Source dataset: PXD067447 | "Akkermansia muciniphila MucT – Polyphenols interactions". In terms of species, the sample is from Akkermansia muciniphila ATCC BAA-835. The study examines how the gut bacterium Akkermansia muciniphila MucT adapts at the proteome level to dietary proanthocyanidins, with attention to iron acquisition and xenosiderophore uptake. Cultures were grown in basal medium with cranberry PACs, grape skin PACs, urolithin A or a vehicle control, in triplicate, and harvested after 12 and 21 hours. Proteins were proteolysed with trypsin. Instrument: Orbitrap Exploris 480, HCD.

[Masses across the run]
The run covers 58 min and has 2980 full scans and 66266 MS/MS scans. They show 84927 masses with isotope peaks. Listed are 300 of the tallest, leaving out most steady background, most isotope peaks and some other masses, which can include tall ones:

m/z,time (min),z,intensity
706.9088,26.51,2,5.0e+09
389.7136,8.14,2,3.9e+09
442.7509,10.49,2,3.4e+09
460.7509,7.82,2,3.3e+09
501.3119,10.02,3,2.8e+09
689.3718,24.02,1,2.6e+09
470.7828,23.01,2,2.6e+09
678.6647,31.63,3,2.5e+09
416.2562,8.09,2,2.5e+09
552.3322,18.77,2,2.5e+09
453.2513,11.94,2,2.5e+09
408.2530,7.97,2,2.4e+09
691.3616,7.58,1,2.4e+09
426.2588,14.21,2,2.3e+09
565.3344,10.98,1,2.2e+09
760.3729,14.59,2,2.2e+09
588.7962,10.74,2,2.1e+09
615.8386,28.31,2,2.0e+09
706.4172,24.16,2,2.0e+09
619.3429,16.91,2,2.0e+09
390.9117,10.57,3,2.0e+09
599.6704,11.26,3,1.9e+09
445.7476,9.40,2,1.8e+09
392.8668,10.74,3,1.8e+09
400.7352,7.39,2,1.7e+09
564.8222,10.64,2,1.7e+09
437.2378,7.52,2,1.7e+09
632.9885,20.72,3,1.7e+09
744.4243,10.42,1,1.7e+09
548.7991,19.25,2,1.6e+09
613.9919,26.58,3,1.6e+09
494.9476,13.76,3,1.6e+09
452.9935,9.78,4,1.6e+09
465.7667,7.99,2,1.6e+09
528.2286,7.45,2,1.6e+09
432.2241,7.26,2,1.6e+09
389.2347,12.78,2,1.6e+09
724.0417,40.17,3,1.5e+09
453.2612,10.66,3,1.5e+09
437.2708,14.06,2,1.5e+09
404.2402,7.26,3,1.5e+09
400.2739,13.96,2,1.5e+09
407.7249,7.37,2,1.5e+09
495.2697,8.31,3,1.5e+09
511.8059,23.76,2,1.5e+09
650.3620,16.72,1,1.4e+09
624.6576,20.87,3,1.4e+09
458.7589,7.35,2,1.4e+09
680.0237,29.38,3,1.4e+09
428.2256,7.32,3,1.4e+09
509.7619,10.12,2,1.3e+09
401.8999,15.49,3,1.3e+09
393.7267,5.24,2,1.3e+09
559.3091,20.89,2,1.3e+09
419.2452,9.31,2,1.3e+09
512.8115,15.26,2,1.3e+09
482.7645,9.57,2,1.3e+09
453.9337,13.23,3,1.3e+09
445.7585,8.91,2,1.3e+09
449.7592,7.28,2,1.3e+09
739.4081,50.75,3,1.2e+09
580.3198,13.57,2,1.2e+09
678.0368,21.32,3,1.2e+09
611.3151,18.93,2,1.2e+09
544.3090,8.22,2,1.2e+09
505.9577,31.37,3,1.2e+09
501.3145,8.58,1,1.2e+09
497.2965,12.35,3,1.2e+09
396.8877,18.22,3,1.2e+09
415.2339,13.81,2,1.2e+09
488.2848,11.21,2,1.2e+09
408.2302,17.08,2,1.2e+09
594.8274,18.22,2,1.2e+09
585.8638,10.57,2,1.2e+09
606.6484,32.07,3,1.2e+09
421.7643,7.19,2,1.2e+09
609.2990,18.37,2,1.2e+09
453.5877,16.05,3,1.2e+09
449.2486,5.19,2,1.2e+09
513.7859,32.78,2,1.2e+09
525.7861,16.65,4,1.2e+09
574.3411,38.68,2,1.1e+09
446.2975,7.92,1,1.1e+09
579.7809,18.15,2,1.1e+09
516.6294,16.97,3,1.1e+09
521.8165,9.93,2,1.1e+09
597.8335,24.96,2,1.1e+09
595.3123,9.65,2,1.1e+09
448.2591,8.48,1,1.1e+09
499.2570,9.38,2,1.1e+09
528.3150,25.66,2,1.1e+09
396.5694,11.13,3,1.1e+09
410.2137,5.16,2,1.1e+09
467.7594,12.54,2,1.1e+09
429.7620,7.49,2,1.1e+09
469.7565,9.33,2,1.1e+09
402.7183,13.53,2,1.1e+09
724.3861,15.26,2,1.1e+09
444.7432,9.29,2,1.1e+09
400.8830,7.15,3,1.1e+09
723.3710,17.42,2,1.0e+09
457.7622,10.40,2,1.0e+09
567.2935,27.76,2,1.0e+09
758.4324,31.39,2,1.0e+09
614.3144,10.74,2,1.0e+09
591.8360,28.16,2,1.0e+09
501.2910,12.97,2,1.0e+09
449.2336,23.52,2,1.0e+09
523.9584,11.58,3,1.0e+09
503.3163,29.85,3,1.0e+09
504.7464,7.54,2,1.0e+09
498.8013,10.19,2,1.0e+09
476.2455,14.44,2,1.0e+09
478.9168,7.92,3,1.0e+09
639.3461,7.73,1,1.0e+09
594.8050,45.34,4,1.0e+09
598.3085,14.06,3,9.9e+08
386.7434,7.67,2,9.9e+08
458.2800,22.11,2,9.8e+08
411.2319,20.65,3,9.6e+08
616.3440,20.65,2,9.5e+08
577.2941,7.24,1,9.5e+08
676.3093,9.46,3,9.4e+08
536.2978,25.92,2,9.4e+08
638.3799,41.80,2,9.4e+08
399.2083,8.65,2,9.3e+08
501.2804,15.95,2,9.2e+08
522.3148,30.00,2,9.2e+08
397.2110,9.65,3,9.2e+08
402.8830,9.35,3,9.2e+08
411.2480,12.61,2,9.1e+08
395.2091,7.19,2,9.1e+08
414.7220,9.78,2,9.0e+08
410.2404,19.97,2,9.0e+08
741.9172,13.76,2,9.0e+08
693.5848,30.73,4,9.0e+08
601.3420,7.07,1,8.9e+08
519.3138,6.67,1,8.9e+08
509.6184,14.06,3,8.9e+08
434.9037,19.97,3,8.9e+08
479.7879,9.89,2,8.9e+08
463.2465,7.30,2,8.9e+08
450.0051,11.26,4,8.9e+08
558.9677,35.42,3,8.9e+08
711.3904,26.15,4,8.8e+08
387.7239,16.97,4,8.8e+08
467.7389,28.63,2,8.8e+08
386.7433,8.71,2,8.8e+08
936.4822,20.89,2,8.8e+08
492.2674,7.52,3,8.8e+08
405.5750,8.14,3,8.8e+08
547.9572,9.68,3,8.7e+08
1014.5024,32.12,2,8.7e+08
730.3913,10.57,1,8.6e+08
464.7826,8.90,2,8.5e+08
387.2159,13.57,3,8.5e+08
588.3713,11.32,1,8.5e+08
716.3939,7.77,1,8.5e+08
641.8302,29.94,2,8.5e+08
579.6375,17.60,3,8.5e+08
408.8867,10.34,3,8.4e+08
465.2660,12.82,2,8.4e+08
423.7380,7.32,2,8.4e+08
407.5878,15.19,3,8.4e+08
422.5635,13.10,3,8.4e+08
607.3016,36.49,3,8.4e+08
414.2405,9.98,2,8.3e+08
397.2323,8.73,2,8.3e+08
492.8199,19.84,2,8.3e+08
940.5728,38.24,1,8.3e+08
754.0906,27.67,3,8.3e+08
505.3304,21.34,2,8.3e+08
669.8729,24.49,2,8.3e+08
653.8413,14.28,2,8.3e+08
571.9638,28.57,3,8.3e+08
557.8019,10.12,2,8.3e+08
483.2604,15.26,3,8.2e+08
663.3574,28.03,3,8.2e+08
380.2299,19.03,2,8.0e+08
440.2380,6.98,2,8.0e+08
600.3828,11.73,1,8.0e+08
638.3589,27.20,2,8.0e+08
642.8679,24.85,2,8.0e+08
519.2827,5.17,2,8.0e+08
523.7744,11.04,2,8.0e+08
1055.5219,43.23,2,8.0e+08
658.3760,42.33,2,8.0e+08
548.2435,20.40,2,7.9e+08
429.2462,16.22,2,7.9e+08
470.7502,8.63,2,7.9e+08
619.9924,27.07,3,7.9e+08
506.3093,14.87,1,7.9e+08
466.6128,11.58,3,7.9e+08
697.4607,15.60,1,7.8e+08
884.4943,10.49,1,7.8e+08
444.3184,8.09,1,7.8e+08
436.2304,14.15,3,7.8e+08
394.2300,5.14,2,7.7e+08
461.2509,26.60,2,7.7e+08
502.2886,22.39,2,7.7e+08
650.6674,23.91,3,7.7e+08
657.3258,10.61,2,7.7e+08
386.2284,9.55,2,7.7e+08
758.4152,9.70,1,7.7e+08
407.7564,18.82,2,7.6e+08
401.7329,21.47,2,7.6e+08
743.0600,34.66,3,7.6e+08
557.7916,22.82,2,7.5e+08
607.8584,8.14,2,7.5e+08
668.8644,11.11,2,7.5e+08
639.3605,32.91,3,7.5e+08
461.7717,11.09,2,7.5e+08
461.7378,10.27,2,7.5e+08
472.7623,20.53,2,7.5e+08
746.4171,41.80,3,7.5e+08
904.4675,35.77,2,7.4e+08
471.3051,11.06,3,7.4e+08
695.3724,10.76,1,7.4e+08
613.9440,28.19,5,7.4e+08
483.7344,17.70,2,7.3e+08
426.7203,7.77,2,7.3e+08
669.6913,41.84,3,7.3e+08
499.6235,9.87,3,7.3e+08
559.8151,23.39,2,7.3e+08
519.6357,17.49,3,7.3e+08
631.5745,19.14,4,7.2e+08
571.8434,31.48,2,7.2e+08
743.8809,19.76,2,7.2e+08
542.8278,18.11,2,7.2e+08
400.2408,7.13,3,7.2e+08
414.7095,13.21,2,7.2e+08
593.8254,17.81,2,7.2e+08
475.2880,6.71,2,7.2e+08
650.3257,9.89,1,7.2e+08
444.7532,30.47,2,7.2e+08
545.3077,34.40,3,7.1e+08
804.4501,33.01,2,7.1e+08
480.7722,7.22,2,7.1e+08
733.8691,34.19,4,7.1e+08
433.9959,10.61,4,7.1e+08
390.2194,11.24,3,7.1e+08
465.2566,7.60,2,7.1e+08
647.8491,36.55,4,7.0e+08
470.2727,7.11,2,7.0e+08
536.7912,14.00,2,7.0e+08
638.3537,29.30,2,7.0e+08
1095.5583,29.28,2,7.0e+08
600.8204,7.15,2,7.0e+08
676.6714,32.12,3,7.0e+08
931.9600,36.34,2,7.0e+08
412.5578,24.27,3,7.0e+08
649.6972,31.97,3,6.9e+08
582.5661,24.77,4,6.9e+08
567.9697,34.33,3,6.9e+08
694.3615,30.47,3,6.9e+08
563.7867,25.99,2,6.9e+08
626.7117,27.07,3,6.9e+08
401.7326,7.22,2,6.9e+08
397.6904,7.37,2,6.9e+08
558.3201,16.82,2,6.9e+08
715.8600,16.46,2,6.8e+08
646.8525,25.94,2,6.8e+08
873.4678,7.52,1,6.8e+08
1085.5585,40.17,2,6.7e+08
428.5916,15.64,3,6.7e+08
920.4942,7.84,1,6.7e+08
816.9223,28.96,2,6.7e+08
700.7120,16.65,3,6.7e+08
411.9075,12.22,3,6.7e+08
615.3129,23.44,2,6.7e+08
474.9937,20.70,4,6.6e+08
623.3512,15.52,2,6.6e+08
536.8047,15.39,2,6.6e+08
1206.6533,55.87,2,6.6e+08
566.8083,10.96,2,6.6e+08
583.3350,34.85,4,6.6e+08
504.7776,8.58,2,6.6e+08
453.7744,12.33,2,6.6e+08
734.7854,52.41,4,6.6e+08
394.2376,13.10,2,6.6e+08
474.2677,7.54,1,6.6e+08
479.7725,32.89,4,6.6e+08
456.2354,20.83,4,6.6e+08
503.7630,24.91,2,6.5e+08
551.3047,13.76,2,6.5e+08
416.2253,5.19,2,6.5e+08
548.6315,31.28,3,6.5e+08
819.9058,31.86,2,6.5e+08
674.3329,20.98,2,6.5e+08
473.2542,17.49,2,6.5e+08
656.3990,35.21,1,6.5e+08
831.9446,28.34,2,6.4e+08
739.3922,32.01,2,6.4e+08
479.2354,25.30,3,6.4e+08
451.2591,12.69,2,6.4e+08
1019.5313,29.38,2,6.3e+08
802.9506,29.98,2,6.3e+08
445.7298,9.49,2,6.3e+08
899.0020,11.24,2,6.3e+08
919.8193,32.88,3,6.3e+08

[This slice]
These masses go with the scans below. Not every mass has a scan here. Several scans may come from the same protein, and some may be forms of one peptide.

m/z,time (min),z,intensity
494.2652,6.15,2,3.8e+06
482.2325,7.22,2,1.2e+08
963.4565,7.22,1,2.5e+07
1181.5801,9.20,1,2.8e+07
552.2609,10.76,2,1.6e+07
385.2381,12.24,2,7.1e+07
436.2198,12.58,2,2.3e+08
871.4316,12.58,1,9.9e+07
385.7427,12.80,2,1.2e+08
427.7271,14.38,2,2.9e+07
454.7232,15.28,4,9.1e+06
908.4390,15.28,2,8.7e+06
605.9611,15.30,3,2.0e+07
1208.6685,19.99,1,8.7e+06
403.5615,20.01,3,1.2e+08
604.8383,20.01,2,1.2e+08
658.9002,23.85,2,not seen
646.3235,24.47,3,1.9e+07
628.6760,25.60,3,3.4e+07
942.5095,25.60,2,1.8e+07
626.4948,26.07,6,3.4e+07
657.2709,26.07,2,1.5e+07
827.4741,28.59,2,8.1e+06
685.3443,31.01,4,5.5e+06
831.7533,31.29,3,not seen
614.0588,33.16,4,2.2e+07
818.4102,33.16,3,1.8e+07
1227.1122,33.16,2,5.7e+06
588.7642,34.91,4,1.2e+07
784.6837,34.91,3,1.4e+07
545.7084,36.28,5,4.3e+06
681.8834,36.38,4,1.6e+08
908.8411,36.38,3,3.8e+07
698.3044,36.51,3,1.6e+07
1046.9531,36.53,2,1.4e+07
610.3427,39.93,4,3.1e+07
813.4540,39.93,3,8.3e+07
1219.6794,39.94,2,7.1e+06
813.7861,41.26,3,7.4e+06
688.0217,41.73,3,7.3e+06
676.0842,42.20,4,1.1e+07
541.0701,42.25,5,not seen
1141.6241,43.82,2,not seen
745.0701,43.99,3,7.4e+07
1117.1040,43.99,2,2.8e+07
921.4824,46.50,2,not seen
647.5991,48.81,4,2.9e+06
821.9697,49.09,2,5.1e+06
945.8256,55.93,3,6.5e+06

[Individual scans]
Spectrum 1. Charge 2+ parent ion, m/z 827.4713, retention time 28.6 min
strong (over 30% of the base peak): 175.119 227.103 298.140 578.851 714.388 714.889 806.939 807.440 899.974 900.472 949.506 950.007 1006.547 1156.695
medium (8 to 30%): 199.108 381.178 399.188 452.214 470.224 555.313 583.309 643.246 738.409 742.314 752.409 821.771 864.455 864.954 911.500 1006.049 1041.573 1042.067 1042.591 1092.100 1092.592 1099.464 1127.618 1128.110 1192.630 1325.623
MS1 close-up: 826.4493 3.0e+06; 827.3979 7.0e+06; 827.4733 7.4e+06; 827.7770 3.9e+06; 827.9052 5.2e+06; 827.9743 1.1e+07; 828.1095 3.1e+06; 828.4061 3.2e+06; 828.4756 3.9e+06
Proposed peptide: LLPYQKGDFKGIFK [tentative] or NHARGKSNIFLAIGR [doubtful]
More than one peptide fits the precursor and some of the fragments.
Peak labels for the first candidate:
714.388  y12^2+
714.889  y12^2+ isotope
911.500  y8

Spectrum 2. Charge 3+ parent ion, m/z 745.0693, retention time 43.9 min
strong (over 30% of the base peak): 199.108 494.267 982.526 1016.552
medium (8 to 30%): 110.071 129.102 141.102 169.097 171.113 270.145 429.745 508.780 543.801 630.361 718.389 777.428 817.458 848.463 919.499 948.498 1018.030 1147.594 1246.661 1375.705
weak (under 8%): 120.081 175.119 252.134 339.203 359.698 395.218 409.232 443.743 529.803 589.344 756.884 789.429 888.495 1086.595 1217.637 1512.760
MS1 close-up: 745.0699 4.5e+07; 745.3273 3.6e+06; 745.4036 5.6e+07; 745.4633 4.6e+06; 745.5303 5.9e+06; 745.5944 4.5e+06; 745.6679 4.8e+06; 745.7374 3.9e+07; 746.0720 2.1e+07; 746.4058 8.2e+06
Proposed peptide: TPAPVAALHEVMPAAFNELVR [confident]
Peak labels:
110.071  H immonium
120.081  F immonium
141.102  PA-CO internal
169.097  PA internal
171.113  a2
175.119  y1
199.108  b2
252.134  b3-H2O
270.145  b3
339.203  APVA internal
429.745  b9^2+
494.267  b10^2+
508.780  y9^2+
543.801  b11^2+
589.344  PVAALH internal
630.361  y5
756.884  y13^2+
777.428  y6
848.463  y7
919.499  y8
982.526  y18^2+
1016.552  y9
1086.595  b11
1147.594  y10
1217.637  b12
1246.661  y11
1375.705  y12
1512.760  y13

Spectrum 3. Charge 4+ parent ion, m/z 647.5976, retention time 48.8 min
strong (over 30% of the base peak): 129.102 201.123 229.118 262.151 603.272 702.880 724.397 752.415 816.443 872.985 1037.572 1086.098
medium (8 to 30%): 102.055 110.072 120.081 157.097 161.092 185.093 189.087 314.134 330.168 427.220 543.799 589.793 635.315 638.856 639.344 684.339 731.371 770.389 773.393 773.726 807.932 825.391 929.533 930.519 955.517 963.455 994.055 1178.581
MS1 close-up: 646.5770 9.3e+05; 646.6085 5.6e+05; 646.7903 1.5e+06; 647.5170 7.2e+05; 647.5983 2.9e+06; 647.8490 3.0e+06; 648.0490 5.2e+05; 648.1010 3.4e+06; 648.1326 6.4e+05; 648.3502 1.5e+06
Proposed peptide: VETSPSEIIQVLISKTMKPEDSR [confident]
Peak labels:
102.055  E immonium
157.097  SP-CO internal
161.092  TS-CO internal
185.093  SP internal
189.087  TS internal
201.123  a2
229.118  b2
262.151  y2
314.134  PSE internal
330.168  b3
427.220  PSEI internal
589.793  y10^2+
603.272  y5
702.880  y12^2+
724.397  y19^3+
731.371  y6
752.415  y13^2+
807.932  y14-NH3^2+
816.443  y14^2+
825.391  b8-H2O
872.985  y15^2+
929.533  y16^2+
963.455  y8
994.055  y17^2+
1037.572  y18^2+
1086.098  y19^2+
1178.581  y10

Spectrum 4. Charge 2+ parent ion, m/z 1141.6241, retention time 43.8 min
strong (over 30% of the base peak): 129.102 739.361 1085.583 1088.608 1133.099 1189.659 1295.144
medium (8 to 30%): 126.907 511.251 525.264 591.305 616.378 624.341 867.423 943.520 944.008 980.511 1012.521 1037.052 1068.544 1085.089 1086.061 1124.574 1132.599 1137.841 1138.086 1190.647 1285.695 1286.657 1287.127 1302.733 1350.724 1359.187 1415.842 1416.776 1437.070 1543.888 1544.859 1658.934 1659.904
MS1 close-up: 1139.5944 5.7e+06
Proposed peptide: IPADQVDQLLTPIFDREAIK [confident]
Peak labels:
129.102  y1-H2O
511.251  PADQV internal
525.264  b5
616.378  y5
624.341  b6
739.361  b7
867.423  b8
943.520  y16^2+
980.511  b9
1085.089  y19^2+
1085.583  y19^2+ isotope
1088.608  y9
1132.599  p-H2O^2+
1133.099  p-NH3^2+
1189.659  y10
1285.695  y11-NH3
1302.733  y11
1415.842  y12
1543.888  y13
1658.934  y14

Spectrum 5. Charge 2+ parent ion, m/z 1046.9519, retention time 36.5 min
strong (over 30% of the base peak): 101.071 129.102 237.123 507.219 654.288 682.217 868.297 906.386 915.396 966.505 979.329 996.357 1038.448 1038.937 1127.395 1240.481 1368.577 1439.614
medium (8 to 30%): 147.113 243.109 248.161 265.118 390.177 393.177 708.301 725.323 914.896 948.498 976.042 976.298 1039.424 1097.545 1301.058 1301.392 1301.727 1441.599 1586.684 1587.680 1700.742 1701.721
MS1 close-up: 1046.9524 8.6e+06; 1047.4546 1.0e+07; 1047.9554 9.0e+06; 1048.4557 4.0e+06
Proposed peptide: TYQNFAKLMQW[Oxidation]CDDCT[Dehydrated]K [fairly confident]
Peak labels:
101.071  Q immonium
129.102  y1-H2O
147.113  y1
237.123  a2
243.109  QN internal
265.118  b2
390.177  QNF internal
393.177  b3
507.219  b4
654.288  b5
708.301  b6-NH3
725.323  b6
868.297  y7
906.386  y15-NH3^2+
914.896  y15^2+
915.396  y15^2+ isotope
948.498  b8-H2O
966.505  b8
979.329  y8-NH3
996.357  y8
1097.545  b9
1127.395  y9
1240.481  y10
1368.577  y11
1439.614  y12
1586.684  y13
1587.680  y13 isotope

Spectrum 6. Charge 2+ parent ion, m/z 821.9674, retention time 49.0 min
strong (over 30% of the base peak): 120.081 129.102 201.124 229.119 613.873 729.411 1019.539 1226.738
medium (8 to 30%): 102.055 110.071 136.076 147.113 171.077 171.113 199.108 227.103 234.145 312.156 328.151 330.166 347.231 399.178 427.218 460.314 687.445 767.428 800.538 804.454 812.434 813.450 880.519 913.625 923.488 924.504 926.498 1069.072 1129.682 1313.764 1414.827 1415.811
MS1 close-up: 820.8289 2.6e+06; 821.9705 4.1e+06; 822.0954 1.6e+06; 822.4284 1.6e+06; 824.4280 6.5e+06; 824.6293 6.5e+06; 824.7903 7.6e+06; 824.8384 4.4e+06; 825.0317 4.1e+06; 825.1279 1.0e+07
Compared with scan 3, this peptide measures about 944.44 Da lighter. Shared peaks include that scan's b2 and b3. Shifted by that mass, divided by the ion's charge: scan 3's y10 to 234.145 (y2 here), y19^2+ to 613.873 (y11^2+ here).
Proposed peptide: VETSPSEIIQVLISK [confident]
Peak labels:
102.055  E immonium
129.102  y1-H2O
147.113  y1
201.124  a2
229.119  b2
234.145  y2
312.156  b3-H2O
330.166  b3
347.231  y3
460.314  y4
613.873  y11^2+
687.445  y6
813.450  p-NH3^2+
1129.682  y10
1226.738  y11
1313.764  y12
1414.827  y13
Likely co-fragmented peptide: TPEVWDILEEVTKGHPVMLNR, 3+, precursor 821.76. Ions: b2 199.108, b3 328.151, b4 427.218, y6 729.411, y8 923.488

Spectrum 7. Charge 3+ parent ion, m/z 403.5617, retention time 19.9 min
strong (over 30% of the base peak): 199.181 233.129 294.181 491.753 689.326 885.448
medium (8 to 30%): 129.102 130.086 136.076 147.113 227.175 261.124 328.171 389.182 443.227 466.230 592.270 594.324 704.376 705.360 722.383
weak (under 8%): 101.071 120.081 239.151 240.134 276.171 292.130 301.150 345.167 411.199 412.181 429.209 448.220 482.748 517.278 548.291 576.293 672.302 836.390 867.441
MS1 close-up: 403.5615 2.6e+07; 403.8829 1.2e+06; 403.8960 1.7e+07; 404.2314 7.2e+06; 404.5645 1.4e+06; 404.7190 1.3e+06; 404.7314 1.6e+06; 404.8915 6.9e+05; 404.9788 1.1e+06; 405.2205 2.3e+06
Proposed peptide: LLPYQKGDFK [confident]
Peak labels:
101.071  Q immonium
120.081  F immonium
129.102  y1-H2O
130.086  y1-NH3
136.076  Y immonium
147.113  y1
199.181  a2
227.175  b2
233.129  PY-CO internal
261.124  PY internal
276.171  y2-H2O
292.130  YQ internal
294.181  y2
301.150  KGD internal
328.171  y8^3+
389.182  PYQ internal
429.209  QKGD internal
443.227  y7^2+
448.220  y4-H2O
466.230  y4
482.748  y8-H2O^2+
491.753  y8^2+
517.278  PYQK internal
548.291  y9^2+
594.324  y5
689.326  PYQKGD internal
704.376  y6-H2O
705.360  y6-NH3
722.383  y6
867.441  y7-H2O
885.448  y7

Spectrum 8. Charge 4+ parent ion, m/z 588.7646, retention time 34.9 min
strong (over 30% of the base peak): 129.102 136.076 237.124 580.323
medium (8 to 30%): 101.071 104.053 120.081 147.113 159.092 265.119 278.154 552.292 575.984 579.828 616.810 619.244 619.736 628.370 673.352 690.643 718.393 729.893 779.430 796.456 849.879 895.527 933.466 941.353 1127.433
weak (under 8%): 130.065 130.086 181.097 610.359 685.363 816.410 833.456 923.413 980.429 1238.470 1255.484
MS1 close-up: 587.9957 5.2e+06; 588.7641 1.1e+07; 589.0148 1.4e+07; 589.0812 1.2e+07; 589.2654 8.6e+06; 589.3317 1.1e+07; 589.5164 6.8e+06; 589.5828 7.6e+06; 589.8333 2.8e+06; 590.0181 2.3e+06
Proposed peptide: TYQNFAKLMQWCDDCT[Dehydrated]KM[Oxidation]K [doubtful] or TYQNFAKLMQWCD[Dehydrated]DCTKM[Oxidation]K [doubtful] or TYQNFAKLMQWCDD[Dehydrated]CTKM[Oxidation]K [doubtful]
The peaks do not settle the modification site.
Peak labels for the first candidate:
101.071  Q immonium
104.053  M immonium
120.081  F immonium
129.102  y1-H2O
130.086  y1-NH3
136.076  Y immonium
147.113  y1
159.092  W immonium
237.124  a2
265.119  b2
619.244  y10-H2O^2+
619.736  y10-NH3^2+
849.879  y14^2+
923.413  y15^2+
941.353  y8
980.429  y16^2+
1127.433  y9
1238.470  y10-NH3
1255.484  y10

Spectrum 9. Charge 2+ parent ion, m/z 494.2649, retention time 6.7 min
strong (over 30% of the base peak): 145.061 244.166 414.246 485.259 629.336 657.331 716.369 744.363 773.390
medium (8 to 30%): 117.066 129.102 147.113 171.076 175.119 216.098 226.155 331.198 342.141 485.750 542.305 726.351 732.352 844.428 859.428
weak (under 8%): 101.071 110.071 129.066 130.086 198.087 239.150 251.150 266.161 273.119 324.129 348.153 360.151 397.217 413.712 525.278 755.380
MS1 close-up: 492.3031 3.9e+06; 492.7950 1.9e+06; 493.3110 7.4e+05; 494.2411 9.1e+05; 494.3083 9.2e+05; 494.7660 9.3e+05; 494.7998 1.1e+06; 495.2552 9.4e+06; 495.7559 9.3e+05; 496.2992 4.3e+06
Proposed peptide: VRTNADSPK [confident]
Peak labels:
129.102  y1-H2O
130.086  y1-NH3
147.113  y1
226.155  y2-H2O
239.150  b2-NH3
244.166  y2
331.198  y3
485.259  p-H2O^2+
485.750  p-NH3^2+
525.278  b5-NH3
542.305  b5
657.331  b6
726.351  b7-H2O
732.352  y7
744.363  b7
Likely co-fragmented peptide: SGAGSSQPAAR, 2+, precursor 494.74. Ions: b2 145.061, y1 175.119, b3 216.098, b4 273.119, b5 360.151, y4 414.246, y6 629.336, y7 716.369, y8 773.390, y9 844.428

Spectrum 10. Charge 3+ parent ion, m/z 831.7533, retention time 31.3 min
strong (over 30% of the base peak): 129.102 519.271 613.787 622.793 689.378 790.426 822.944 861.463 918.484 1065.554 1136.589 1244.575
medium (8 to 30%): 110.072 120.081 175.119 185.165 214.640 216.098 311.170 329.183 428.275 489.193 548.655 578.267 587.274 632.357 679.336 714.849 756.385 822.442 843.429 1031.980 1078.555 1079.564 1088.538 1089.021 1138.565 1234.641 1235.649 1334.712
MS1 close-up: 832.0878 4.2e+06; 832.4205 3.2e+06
Proposed peptide: TNADSPKQTETAIAFGATGIGLC[Propionamide]R [leaning]
Peak labels:
120.081  F immonium
175.119  y1
216.098  b2
329.183  TGIG internal
489.193  b5
519.271  y4
578.267  b11-H2O^2+
587.274  b11^2+
613.787  b12-H2O^2+
622.793  b12^2+
632.357  y5
679.336  b13^2+
689.378  y6
714.849  b14^2+
790.426  y7
861.463  y8
918.484  y9
1065.554  y10
1136.589  y11
1244.575  b12

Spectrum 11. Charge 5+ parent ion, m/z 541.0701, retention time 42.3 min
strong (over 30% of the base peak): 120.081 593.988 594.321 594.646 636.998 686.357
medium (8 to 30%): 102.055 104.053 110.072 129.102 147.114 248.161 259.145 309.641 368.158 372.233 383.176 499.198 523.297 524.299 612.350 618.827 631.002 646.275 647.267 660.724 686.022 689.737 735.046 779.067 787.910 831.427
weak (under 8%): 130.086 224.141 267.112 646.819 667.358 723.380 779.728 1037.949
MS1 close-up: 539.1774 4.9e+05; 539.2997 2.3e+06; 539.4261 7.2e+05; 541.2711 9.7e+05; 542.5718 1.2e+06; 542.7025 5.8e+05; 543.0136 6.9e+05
Proposed peptide: TEHMFFEGDRIDFVREMILSTK [fairly confident]
Peak labels:
102.055  E immonium
104.053  M immonium
110.072  H immonium
120.081  F immonium
129.102  y1-H2O
130.086  y1-NH3
147.114  y1
248.161  y2
267.112  EH internal
368.158  b3
499.198  b4
593.988  y15^3+
594.321  y15^3+ isotope
612.350  y10^2+
636.998  y16^3+
646.275  b5
686.022  y17^3+
686.357  y17^3+ isotope
735.046  y18^3+

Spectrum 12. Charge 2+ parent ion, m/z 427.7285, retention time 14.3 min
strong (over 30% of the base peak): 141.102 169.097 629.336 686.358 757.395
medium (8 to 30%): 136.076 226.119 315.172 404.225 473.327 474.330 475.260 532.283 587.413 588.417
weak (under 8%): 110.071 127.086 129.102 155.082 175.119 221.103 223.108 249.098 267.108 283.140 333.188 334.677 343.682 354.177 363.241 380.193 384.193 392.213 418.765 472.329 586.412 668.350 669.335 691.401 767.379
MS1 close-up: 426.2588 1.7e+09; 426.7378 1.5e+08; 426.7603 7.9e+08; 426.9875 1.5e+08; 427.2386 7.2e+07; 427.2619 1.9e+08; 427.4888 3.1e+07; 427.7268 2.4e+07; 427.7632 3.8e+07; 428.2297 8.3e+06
Proposed peptide: PAGPGAATGR [confident]
Peak labels:
127.086  GP-CO internal
141.102  a2
155.082  GP internal
169.097  b2
175.119  y1
226.119  b3
283.140  AGPG internal
315.172  y7^2+
333.188  y3
334.677  y8-H2O^2+
343.682  y8^2+
380.193  b5
404.225  y4
475.260  y5
532.283  y6
629.336  y7
668.350  y8-H2O
669.335  y8-NH3
686.358  y8
757.395  y9

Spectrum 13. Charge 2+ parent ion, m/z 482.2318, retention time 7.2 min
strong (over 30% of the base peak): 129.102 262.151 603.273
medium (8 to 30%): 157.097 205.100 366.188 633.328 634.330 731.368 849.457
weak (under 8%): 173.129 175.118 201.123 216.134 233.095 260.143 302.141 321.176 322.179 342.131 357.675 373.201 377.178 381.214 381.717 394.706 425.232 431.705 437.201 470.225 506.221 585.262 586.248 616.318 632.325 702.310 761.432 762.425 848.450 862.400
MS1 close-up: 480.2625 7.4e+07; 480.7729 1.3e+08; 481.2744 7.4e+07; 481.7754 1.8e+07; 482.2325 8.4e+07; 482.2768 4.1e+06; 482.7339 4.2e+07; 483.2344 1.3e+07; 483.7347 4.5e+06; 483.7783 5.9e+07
Relative to scan 3, this peptide measures about 1623.91 Da lighter. The peaks in common include that scan's y2, y5 and y6.
Proposed peptide: TMKPEDSR [confident]
Peak labels:
175.118  y1
205.100  a2
233.095  b2
260.143  MK internal
262.151  y2
302.141  y5^2+
342.131  PED internal
357.675  y6-NH3^2+
366.188  y6^2+
377.178  y3
431.705  y7^2+
470.225  KPED internal
506.221  y4
585.262  y5-H2O
586.248  y5-NH3
603.273  y5
702.310  b6
731.368  y6
862.400  y7

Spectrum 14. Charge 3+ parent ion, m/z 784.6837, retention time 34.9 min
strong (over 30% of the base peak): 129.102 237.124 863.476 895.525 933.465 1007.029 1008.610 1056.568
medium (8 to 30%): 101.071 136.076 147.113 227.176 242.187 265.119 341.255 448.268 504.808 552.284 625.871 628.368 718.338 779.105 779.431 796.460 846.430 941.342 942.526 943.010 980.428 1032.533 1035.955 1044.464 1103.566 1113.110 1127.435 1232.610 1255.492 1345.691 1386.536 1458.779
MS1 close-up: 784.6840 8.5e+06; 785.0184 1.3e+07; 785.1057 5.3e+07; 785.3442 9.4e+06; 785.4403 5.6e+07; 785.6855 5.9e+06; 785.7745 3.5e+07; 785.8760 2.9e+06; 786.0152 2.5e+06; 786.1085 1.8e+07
Proposed peptide: TYQNFAKLMQWCDDCT[Dehydrated]KM[Oxidation]K [doubtful] or TYQNFAKLMQWCD[Dehydrated]DCTKM[Oxidation]K [doubtful] or TYQNFAKLMQWCDD[Dehydrated]CTKM[Oxidation]K [doubtful]
The peaks do not settle the modification site.
Peak labels for the first candidate:
101.071  Q immonium
129.102  y1-H2O
136.076  Y immonium
147.113  y1
237.124  a2
265.119  b2
980.428  y16^2+
1035.955  y17-NH3^2+
1044.464  y17^2+
1127.435  y9
1255.492  y10
1386.536  y11

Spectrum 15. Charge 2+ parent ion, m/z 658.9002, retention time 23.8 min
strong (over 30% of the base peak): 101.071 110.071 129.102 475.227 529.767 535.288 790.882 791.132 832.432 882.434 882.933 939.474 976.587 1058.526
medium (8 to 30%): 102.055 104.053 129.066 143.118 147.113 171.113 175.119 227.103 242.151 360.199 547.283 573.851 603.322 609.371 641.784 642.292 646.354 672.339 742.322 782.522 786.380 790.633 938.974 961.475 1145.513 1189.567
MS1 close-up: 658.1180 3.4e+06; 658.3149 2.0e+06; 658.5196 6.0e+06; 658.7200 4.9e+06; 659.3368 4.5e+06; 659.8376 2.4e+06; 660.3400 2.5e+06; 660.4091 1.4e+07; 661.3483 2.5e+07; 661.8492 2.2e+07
Proposed peptide: VAAVSKLLPYQK [confident]
Peak labels:
101.071  Q immonium
129.102  y1-H2O
143.118  a2
147.113  y1
171.113  b2
242.151  b3
535.288  y4
573.851  y10^2+
609.371  y11^2+
782.522  b8
976.587  y8
Likely co-fragmented peptide: KMPEWVAETAR, 2+, precursor 659.34. Ions: y1 175.119, y5 547.283, y6 646.354, y7 832.432, y8 961.475, y9 1058.526, y10 1189.567

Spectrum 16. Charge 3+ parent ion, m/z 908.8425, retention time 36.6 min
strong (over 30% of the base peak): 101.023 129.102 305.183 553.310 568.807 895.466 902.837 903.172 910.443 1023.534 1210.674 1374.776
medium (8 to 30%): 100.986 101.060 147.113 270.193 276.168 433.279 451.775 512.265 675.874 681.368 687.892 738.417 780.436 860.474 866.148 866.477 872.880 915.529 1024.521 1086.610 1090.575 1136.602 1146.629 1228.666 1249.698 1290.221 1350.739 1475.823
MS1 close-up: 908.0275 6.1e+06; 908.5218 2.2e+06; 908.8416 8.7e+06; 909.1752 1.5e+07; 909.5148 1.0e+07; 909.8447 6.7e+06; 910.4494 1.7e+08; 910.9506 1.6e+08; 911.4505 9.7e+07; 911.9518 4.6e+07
Proposed peptide: RIPADQVDQLLTPIFDREAIKSAK [confident]
Peak labels:
129.102  y1-H2O
147.113  y1
270.193  b2
305.183  y3
433.279  y4
451.775  y8^2+
512.265  b9^2+
553.310  b5
568.807  b10^2+
675.874  b12^2+
681.368  b6
687.892  y12^2+
738.417  y13^2+
780.436  b7
895.466  b8
902.837  p-H2O^3+
903.172  p-NH3^3+
915.529  y16^2+
1086.610  y19^2+
1136.602  b10
1146.629  b20^2+
1210.674  b21^2+
1249.698  b11
1350.739  b12
1374.776  y12
1475.823  y13

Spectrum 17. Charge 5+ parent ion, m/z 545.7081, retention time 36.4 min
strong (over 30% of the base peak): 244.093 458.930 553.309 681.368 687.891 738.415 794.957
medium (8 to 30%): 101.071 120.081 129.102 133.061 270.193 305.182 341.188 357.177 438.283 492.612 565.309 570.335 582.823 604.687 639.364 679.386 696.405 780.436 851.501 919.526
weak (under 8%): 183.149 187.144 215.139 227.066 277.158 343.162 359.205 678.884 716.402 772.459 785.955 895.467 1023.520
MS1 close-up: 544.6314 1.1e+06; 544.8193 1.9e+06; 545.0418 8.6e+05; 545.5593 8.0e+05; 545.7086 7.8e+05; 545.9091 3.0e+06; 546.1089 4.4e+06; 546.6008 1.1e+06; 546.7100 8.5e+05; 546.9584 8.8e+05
Same neutral mass as scan 16, in a different charge state and at about the same time. Shared peaks include scan 16's b2, b5, b6, b7, b8, y3, y12^2+ and y13^2+.
Proposed peptide: RIPADQVDQLLTPIFDREAIKSAK [confident]
Peak labels:
101.071  Q immonium
120.081  F immonium
129.102  y1-H2O
187.144  LT-CO internal
215.139  LT internal
244.093  DQ internal
270.193  b2
277.158  b5^2+
305.182  y3
341.188  b6^2+
343.162  DQV internal
357.177  DQL internal
438.283  b4
458.930  y12^3+
492.612  y13^3+
553.309  b5
582.823  y10^2+
639.364  y11^2+
678.884  y12-H2O^2+
679.386  y12-H2O^2+ isotope
681.368  b6
687.891  y12^2+
738.415  y13^2+
780.436  b7
785.955  y14-H2O^2+
794.957  y14^2+
851.501  y15^2+
895.467  b8
1023.520  b9

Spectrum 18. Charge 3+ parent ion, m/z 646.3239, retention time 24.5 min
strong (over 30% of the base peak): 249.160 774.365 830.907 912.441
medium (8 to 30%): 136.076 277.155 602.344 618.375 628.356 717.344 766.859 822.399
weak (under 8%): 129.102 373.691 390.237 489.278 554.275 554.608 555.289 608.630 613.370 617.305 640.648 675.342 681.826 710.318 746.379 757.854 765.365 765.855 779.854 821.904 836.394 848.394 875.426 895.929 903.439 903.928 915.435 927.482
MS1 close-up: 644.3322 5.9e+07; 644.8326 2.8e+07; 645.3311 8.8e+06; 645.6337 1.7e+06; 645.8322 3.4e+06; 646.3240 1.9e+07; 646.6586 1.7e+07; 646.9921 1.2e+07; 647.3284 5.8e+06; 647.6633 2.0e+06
Proposed peptide: IYLNAERCVEAADRGEK [confident]
Peak labels:
129.102  y1-H2O
136.076  Y immonium
249.160  a2
277.155  b2
373.691  y7^2+
390.237  b3
489.278  y4
554.275  y15^3+
554.608  y15^3+ isotope
608.630  y16^3+
617.305  y11^2+
640.648  p-NH3^3+
675.342  y6
681.826  y12^2+
717.344  y13^2+
746.379  y7
765.365  y14-H2O^2+
765.855  y14-NH3^2+
774.365  y14^2+
821.904  y15-H2O^2+
822.399  b15-H2O^2+
830.907  y15^2+
875.426  y8
895.929  b16^2+
903.439  y16-H2O^2+
903.928  y16-NH3^2+
912.441  y16^2+

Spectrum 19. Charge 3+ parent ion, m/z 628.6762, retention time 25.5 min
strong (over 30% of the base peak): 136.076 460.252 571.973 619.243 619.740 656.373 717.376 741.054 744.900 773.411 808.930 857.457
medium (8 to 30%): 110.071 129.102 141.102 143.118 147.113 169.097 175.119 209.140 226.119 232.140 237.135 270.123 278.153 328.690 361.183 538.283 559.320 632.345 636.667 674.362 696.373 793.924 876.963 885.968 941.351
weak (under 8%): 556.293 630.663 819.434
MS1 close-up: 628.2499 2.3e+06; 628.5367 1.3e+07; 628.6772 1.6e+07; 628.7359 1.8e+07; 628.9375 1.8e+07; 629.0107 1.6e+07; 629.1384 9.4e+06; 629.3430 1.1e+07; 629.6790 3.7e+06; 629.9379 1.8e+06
Proposed peptide: GLPAGPGAATGRIYLNAER [fairly confident]
Peak labels:
136.076  Y immonium
143.118  a2
175.119  y1
226.119  PAG internal
571.973  y17^3+
632.345  y11^2+
674.362  b9-H2O
696.373  y13^2+
744.900  y14^2+
773.411  y15^2+
808.930  y16^2+
857.457  y17^2+
Likely co-fragmented peptide: HVDGKELHIRLSSNPSHLEAVYPVVEGR, 5+, precursor 628.54. Ions: y2 232.140, b2 237.135, y3 361.183, y4 460.252, y5 559.320, y6 656.373, y7 819.434

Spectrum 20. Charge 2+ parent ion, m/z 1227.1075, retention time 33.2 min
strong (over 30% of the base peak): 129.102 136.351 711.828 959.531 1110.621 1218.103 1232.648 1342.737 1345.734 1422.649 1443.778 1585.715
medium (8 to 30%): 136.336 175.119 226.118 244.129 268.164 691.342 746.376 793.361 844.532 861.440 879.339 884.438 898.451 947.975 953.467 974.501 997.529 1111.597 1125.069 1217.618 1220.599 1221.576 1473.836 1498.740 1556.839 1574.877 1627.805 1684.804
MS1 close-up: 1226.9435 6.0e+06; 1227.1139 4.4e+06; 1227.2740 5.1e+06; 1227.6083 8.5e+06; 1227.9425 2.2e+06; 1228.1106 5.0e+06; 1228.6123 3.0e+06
Proposed peptide: FGSEDVEDTKLSADDLKELVSR [fairly confident]
Peak labels:
175.119  y1
844.532  y7
879.339  b8
1125.069  y20^2+
1218.103  p-H2O^2+
1221.576  b11
1232.648  y11
1345.734  y12
1473.836  y13
1574.877  y14

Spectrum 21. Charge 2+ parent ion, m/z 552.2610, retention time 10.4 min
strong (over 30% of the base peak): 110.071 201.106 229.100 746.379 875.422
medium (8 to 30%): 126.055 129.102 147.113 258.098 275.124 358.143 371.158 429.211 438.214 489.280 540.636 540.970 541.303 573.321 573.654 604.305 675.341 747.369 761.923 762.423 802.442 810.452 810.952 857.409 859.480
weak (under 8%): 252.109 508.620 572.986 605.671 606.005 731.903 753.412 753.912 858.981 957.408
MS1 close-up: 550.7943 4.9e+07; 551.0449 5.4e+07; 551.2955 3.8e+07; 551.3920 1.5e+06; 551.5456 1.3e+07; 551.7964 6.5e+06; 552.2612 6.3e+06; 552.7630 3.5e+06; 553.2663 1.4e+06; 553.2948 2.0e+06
Relative to scan 18, the neutral mass is about 833.44 Da lighter. The peaks in common include that scan's y4, y6, y7 and y8.
Proposed peptide: [Delta:H(2)C(2)]-CVEAADRGEK [leaning]
Peak labels:
129.102  y1-H2O
147.113  y1
201.106  a2
229.100  b2
358.143  b3
429.211  y8-H2O^2+
438.214  y8^2+
489.280  y4
604.305  y5
675.341  y6
746.379  y7
857.409  y8-H2O
875.422  y8
957.408  b9

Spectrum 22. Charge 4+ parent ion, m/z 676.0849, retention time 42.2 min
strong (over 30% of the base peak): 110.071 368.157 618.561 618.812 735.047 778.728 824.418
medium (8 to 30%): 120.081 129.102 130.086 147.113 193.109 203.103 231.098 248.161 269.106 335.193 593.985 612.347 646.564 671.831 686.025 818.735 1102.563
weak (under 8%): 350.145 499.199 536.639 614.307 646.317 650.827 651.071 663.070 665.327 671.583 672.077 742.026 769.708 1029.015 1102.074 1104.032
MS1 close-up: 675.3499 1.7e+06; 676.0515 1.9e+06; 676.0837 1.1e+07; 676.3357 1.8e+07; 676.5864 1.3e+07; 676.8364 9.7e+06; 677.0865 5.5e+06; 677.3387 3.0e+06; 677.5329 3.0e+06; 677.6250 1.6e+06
The same neutral mass as scan 11, at another charge and at about the same time. Shared peaks include that scan's b3, b4, y1, y2, y10^2+, y15^3+, y17^3+ and y18^3+.
Proposed peptide: TEHMFFEGDRIDFVREMILSTK [fairly confident]
Peak labels:
110.071  H immonium
120.081  F immonium
129.102  y1-H2O
130.086  y1-NH3
147.113  y1
203.103  a2
231.098  b2
248.161  y2
269.106  HM internal
335.193  y3
350.145  b3-H2O
368.157  b3
499.199  b4
536.639  y13^3+
593.985  y15^3+
612.347  y10^2+
618.561  y20^4+
618.812  y20^4+ isotope
650.827  y21^4+
671.583  p-H2O^4+
671.831  p-NH3^4+
672.077  p-NH3^4+ isotope
686.025  y17^3+
735.047  y18^3+
778.728  y19^3+
818.735  b20^3+
824.418  y20^3+
1102.074  y18^2+

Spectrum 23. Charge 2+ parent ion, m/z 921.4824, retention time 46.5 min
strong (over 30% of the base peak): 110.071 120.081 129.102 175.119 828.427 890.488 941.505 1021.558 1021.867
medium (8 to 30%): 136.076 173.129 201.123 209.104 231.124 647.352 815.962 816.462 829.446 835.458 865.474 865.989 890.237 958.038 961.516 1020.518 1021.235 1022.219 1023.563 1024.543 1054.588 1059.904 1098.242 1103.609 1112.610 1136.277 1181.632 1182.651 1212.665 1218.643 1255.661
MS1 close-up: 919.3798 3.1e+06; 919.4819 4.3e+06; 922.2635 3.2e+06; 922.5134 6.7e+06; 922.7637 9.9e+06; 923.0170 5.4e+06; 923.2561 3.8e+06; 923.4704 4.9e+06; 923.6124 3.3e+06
Proposed peptide: IPADQVDQ[Deamidated]LLTPIFDR [tentative]
Peak labels:
120.081  F immonium
175.119  y1
647.352  y5
1103.609  y9
1218.643  y10

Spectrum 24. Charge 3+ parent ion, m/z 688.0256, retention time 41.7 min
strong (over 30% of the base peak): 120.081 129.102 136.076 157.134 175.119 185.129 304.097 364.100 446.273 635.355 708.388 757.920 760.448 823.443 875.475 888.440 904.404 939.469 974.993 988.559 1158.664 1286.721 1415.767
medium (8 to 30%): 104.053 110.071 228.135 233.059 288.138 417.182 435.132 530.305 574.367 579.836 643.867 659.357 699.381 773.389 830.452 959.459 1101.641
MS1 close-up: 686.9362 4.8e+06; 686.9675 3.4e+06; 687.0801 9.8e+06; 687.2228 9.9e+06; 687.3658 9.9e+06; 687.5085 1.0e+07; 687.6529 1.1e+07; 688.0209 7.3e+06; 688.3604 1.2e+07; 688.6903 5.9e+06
Proposed peptide: IACEMVEQGLIDWKTAVR [fairly confident]
Peak labels:
104.053  M immonium
157.134  a2
175.119  y1
185.129  b2
233.059  CE internal
288.138  b3
304.097  ACE internal
364.100  CEM internal
417.182  b4
446.273  y4
574.367  y5
579.836  y10^2+
635.355  y11-NH3^2+
643.867  y11^2+
699.381  y12-H2O^2+
708.388  y12^2+
757.920  y13^2+
760.448  y6
823.443  y14^2+
875.475  y7
939.469  y16^2+
974.993  y17^2+
988.559  y8
1101.641  y9
1158.664  y10
1286.721  y11
1415.767  y12

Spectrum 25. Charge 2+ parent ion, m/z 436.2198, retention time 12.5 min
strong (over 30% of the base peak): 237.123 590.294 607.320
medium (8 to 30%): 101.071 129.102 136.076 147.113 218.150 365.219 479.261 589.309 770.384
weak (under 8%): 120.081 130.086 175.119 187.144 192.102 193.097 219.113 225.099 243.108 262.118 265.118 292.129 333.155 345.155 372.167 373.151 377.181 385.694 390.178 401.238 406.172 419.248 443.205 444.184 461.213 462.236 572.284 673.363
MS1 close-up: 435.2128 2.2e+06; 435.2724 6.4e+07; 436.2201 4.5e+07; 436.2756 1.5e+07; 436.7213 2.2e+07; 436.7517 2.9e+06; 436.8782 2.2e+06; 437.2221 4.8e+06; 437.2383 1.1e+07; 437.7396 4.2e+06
Compared with scan 5, the neutral mass is about 1221.46 Da lighter. The peaks in common include that scan's b2 and y1. Moved by the same mass: that scan's y12 to 218.150 (y2 here), y13 to 365.219 (y3 here).
Proposed peptide: TYQNFAK [confident]
Peak labels:
101.071  Q immonium
120.081  F immonium
129.102  y1-H2O
130.086  y1-NH3
136.076  Y immonium
147.113  y1
218.150  y2
219.113  FA internal
237.123  a2
243.108  QN internal
262.118  NF internal
265.118  b2
292.129  YQ internal
333.155  NFA internal
365.219  y3
377.181  y6-NH3^2+
385.694  y6^2+
390.178  QNF internal
406.172  YQN internal
461.213  QNFA internal
462.236  y4-NH3
479.261  y4
590.294  y5-NH3
607.320  y5
770.384  y6

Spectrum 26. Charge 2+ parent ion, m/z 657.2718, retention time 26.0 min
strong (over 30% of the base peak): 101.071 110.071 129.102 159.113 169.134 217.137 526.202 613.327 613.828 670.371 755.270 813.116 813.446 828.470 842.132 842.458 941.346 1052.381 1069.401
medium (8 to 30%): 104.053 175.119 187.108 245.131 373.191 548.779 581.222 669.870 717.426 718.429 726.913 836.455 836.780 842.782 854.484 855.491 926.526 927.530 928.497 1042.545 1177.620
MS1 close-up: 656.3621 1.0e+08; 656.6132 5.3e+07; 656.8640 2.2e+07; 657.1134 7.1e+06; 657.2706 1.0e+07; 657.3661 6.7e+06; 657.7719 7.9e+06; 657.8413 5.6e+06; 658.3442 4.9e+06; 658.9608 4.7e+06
Proposed peptide: LMQWC[Propionamide]DDCTK [tentative]
Peak labels:
101.071  Q immonium
104.053  M immonium
129.102  y1-H2O
217.137  a2
245.131  b2
373.191  b3
526.202  y8-H2O^2+
581.222  y5
755.270  y6
941.346  y7
1052.381  y8-NH3
1069.401  y8

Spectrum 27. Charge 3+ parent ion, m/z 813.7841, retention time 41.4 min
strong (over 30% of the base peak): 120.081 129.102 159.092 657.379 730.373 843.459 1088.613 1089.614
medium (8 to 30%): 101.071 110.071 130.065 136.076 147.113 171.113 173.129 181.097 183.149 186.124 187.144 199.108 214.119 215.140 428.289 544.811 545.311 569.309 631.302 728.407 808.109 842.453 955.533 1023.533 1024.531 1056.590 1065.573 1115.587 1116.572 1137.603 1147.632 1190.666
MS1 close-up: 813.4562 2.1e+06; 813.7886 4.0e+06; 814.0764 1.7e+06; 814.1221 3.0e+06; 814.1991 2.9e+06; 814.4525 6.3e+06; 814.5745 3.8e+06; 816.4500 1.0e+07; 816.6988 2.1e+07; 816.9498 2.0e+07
Proposed peptide: not identified

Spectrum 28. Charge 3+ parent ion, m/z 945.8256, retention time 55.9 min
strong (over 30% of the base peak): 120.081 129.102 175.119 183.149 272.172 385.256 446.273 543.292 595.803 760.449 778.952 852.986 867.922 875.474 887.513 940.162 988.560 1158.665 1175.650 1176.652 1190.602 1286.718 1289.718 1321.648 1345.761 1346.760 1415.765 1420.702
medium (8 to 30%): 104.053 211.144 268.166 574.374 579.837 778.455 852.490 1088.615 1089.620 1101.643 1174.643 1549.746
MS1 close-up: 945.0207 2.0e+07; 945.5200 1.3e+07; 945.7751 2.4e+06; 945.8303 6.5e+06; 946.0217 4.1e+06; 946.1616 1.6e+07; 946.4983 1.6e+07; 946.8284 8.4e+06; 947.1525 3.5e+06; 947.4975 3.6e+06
Relative to scan 24, the neutral mass is about 773.40 Da heavier. Shared peaks include scan 24's y6, y7, y8, y9, y10, y10^2+, y11 and y12. Shifted by that mass: that scan's b4 to 1190.602 (b11 here).
Proposed peptide: TGVAAFRIAC[Propionamide]EMVEQGLIDWKTAVR [leaning]
Peak labels:
104.053  M immonium
120.081  F immonium
175.119  y1
446.273  y4
543.292  IDWK internal
574.374  y5
579.837  y10^2+
595.803  b11^2+
760.449  y6
867.922  b16^2+
875.474  y7
887.513  b9
988.560  y8
1101.643  y9
1158.665  y10
1190.602  b11
1286.718  y11
1321.648  b12
1415.765  y12
1420.702  b13
1549.746  b14

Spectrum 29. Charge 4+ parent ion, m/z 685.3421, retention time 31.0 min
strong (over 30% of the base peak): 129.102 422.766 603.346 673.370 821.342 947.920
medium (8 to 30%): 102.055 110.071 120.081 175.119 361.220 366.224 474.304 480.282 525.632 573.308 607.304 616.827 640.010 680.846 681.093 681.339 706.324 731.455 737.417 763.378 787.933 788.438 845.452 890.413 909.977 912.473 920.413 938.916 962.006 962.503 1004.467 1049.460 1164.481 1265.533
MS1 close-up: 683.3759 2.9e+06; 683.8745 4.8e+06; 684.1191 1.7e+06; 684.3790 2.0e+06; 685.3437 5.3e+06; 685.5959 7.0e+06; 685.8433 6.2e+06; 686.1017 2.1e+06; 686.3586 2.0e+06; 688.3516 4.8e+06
Proposed peptide: ERFGSEDVEDTKLSADDLKELVSR [confident]
Peak labels:
102.055  a1
120.081  F immonium
175.119  y1
361.220  y3
366.224  y6^2+
422.766  y7^2+
474.304  y4
480.282  y8^2+
525.632  y14^3+
573.308  y10^2+
603.346  y5
616.827  y11^2+
640.010  y17^3+
673.370  y12^2+
680.846  p-H2O^4+
681.093  p-NH3^4+
681.339  p-NH3^4+ isotope
737.417  y13^2+
821.342  b7
845.452  y15^2+
890.413  b16^2+
909.977  y16^2+
920.413  b8
938.916  b17-H2O^2+
947.920  b17^2+
1004.467  b18^2+
1049.460  b9
1164.481  b10
1265.533  b11

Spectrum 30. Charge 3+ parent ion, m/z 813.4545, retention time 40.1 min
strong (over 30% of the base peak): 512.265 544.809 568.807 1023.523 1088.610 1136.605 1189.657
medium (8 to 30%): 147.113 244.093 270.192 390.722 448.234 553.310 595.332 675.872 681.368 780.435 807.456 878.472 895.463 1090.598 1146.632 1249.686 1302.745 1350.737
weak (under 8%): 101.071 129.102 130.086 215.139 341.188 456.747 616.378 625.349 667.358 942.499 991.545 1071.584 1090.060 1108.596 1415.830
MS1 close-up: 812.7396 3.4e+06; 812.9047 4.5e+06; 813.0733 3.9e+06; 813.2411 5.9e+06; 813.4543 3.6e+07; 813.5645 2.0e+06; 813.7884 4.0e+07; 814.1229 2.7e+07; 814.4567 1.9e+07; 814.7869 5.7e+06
Compared with scan 4, this peptide measures about 156.11 Da heavier. The peaks in common include scan 4's y5, y9, y10, y11 and y12. Shifted by that mass: scan 4's b5 to 681.368 (b6 here), b6 to 780.435 (b7 here), b7 to 895.463 (b8 here), b8 to 1023.523 (b9 here), b9 to 1136.605 (b10 here).
Proposed peptide: RIPADQVDQLLTPIFDREAIK [confident]
Peak labels:
101.071  Q immonium
129.102  y1-H2O
130.086  y1-NH3
147.113  y1
215.139  LT internal
244.093  DQ internal
270.192  b2
341.188  b6^2+
390.722  b7^2+
448.234  b8^2+
512.265  b9^2+
544.809  y9^2+
553.310  b5
568.807  b10^2+
595.332  y10^2+
616.378  y5
625.349  b11^2+
667.358  b12-NH3^2+
675.872  b12^2+
681.368  b6
780.435  b7
807.456  p-H2O^3+
878.472  y7
895.463  b8
1023.523  b9
1071.584  y9-NH3
1088.610  y9
1136.605  b10
1189.657  y10
1249.686  b11
1302.745  y11
1350.737  b12
1415.830  y12

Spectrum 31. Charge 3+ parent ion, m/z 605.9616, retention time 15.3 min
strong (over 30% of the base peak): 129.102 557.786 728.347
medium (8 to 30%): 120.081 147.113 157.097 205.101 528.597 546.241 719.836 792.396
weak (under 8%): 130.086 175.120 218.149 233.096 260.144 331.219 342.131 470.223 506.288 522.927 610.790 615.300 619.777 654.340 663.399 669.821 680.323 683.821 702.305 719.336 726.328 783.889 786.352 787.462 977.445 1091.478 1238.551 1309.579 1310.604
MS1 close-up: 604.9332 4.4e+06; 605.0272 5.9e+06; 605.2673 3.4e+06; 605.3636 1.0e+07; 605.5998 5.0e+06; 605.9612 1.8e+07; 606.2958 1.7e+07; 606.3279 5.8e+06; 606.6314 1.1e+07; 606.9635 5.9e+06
Compared with scan 13, the neutral mass is about 852.41 Da heavier. The peaks in common include that scan's b2 and b6. Shifted by that mass, divided by the ion's charge: scan 13's y5^2+ to 728.347 (y12^2+ here), y6^2+ to 792.396 (y13^2+ here).
Proposed peptide: TMKPEDSRTYQNFAK [confident]
Peak labels:
120.081  F immonium
129.102  y1-H2O
130.086  y1-NH3
147.113  y1
205.101  a2
218.149  y2
233.096  b2
260.144  MK internal
342.131  PED internal
470.223  KPED internal
528.597  y13^3+
557.786  y9^2+
615.300  y10^2+
702.305  b6
719.336  y12-H2O^2+
719.836  y12-NH3^2+
726.328  b12^2+
728.347  y12^2+
783.889  y13-NH3^2+
792.396  y13^2+

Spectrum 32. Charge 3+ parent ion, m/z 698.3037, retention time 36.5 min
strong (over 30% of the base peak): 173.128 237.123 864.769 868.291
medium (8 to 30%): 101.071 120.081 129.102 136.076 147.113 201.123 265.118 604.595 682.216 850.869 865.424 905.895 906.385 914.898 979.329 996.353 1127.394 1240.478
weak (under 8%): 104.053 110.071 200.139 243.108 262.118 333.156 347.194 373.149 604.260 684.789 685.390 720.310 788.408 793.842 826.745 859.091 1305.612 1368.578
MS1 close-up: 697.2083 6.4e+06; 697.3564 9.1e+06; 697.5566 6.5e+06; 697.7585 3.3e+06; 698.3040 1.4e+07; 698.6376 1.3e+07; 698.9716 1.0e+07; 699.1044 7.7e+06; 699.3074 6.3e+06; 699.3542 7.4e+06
Same neutral mass as scan 5, in a different charge state and at about the same time. Recurring here: that scan's b2, y1, y7, y8, y9, y10, y11 and y15^2+.
Proposed peptide: TYQNFAKLMQW[Oxidation]CDDCT[Dehydrated]K [fairly confident]
Peak labels:
101.071  Q immonium
104.053  M immonium
120.081  F immonium
129.102  y1-H2O
136.076  Y immonium
147.113  y1
200.139  AK internal
237.123  a2
243.108  QN internal
262.118  NF internal
265.118  b2
333.156  y3
684.789  y11^2+
720.310  y12^2+
793.842  y13^2+
850.869  y14^2+
868.291  y7
905.895  y15-H2O^2+
906.385  y15-NH3^2+
914.898  y15^2+
979.329  y8-NH3
996.353  y8
1127.394  y9
1240.478  y10
1368.578  y11

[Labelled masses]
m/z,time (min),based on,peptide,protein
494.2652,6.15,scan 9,VRTNADSPK,"Pyruvate, phosphate dikinase (B2UNS1)"
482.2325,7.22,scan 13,TMKPEDSR,"Pyruvate, phosphate dikinase (B2UNS1)"
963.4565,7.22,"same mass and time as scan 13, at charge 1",TMKPEDSR,"Pyruvate, phosphate dikinase (B2UNS1)"
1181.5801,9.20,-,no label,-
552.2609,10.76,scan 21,[Delta:H(2)C(2)]-CVEAADRGEK (uncertain),"Pyruvate, phosphate dikinase (B2UNS1), if the peptide is right"
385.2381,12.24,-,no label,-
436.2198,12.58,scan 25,TYQNFAK,"Pyruvate, phosphate dikinase (B2UNS1)"
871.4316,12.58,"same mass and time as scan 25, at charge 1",TYQNFAK,"Pyruvate, phosphate dikinase (B2UNS1)"
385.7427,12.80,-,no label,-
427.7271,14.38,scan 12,PAGPGAATGR,"Pyruvate, phosphate dikinase (B2UNS1)"
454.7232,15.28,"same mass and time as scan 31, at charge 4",TMKPEDSRTYQNFAK,"Pyruvate, phosphate dikinase (B2UNS1)"
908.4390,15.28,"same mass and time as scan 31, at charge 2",TMKPEDSRTYQNFAK,"Pyruvate, phosphate dikinase (B2UNS1)"
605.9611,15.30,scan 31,TMKPEDSRTYQNFAK,"Pyruvate, phosphate dikinase (B2UNS1)"
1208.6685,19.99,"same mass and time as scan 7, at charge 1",LLPYQKGDFK,"Pyruvate, phosphate dikinase (B2UNS1)"
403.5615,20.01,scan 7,LLPYQKGDFK,"Pyruvate, phosphate dikinase (B2UNS1)"
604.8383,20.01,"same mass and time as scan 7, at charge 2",LLPYQKGDFK,"Pyruvate, phosphate dikinase (B2UNS1)"
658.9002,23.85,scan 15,VAAVSKLLPYQK,"Pyruvate, phosphate dikinase (B2UNS1)"
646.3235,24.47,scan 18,IYLNAERCVEAADRGEK,"Pyruvate, phosphate dikinase (B2UNS1)"
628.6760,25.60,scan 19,GLPAGPGAATGRIYLNAER,"Pyruvate, phosphate dikinase (B2UNS1)"
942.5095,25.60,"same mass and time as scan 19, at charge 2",GLPAGPGAATGRIYLNAER,"Pyruvate, phosphate dikinase (B2UNS1)"
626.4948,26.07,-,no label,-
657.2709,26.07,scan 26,LMQWC[Propionamide]DDCTK (only a guess),"Pyruvate, phosphate dikinase (B2UNS1), if the peptide is right"
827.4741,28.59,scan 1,LLPYQKGDFKGIFK (uncertain),"Pyruvate, phosphate dikinase (B2UNS1), if the peptide is right"
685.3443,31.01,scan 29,ERFGSEDVEDTKLSADDLKELVSR,"Pyruvate, phosphate dikinase (B2UNS1)"
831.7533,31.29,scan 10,TNADSPKQTETAIAFGATGIGLC[Propionamide]R (uncertain),"Pyruvate, phosphate dikinase (B2UNS1), if the peptide is right"
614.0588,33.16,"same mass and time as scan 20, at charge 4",FGSEDVEDTKLSADDLKELVSR,"Pyruvate, phosphate dikinase (B2UNS1)"
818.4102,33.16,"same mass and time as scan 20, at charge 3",FGSEDVEDTKLSADDLKELVSR,"Pyruvate, phosphate dikinase (B2UNS1)"
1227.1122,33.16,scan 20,FGSEDVEDTKLSADDLKELVSR,"Pyruvate, phosphate dikinase (B2UNS1)"
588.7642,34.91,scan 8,TYQNFAKLMQWCDDCT[Dehydrated]KM[Oxidation]K (only a guess),"Pyruvate, phosphate dikinase (B2UNS1), if the peptide is right"
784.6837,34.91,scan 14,TYQNFAKLMQWCDDCT[Dehydrated]KM[Oxidation]K (only a guess),"Pyruvate, phosphate dikinase (B2UNS1), if the peptide is right"
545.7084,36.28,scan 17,RIPADQVDQLLTPIFDREAIKSAK,"Pyruvate, phosphate dikinase (B2UNS1)"
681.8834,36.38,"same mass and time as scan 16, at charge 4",RIPADQVDQLLTPIFDREAIKSAK,"Pyruvate, phosphate dikinase (B2UNS1)"
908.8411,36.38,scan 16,RIPADQVDQLLTPIFDREAIKSAK,"Pyruvate, phosphate dikinase (B2UNS1)"
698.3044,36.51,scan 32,TYQNFAKLMQW[Oxidation]CDDCT[Dehydrated]K,"Pyruvate, phosphate dikinase (B2UNS1)"
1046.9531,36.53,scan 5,TYQNFAKLMQW[Oxidation]CDDCT[Dehydrated]K,"Pyruvate, phosphate dikinase (B2UNS1)"
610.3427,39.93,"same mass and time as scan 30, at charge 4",RIPADQVDQLLTPIFDREAIK,"Pyruvate, phosphate dikinase (B2UNS1)"
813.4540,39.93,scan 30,RIPADQVDQLLTPIFDREAIK,"Pyruvate, phosphate dikinase (B2UNS1)"
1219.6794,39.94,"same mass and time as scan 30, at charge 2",RIPADQVDQLLTPIFDREAIK,"Pyruvate, phosphate dikinase (B2UNS1)"
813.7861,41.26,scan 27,no label,-
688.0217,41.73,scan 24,IACEMVEQGLIDWKTAVR,"Pyruvate, phosphate dikinase (B2UNS1)"
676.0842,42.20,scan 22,TEHMFFEGDRIDFVREMILSTK,"Pyruvate, phosphate dikinase (B2UNS1)"
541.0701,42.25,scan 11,TEHMFFEGDRIDFVREMILSTK,"Pyruvate, phosphate dikinase (B2UNS1)"
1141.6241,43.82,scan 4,IPADQVDQLLTPIFDREAIK,"Pyruvate, phosphate dikinase (B2UNS1)"
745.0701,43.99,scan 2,TPAPVAALHEVMPAAFNELVR,"Pyruvate, phosphate dikinase (B2UNS1)"
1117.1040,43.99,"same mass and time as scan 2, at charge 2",TPAPVAALHEVMPAAFNELVR,"Pyruvate, phosphate dikinase (B2UNS1)"
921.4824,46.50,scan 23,IPADQVDQ[Deamidated]LLTPIFDR (uncertain),"Pyruvate, phosphate dikinase (B2UNS1), if the peptide is right"
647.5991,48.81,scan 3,VETSPSEIIQVLISKTMKPEDSR,"Pyruvate, phosphate dikinase (B2UNS1)"
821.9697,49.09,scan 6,VETSPSEIIQVLISK,"Pyruvate, phosphate dikinase (B2UNS1)"
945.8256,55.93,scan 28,TGVAAFRIAC[Propionamide]EMVEQGLIDWKTAVR (uncertain),"Pyruvate, phosphate dikinase (B2UNS1), if the peptide is right"

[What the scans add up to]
- Scans 2, 3, 4, 5, 6, 7, 9, 11, 12, 13, 15, 16, 17, 18, 19, 20, 22, 24, 25, 29, 30, 31 and 32: 20 peptides of Pyruvate, phosphate dikinase (Amuc_1974, B2UNS1). These scans cover residues 184-207, 311-331, 373-414, 419-447, 534-573, 576-584, 602-623 and 628-643 of its 914 residues. Scans 1, 8, 10, 14, 21, 23, 26 and 28 may belong here too.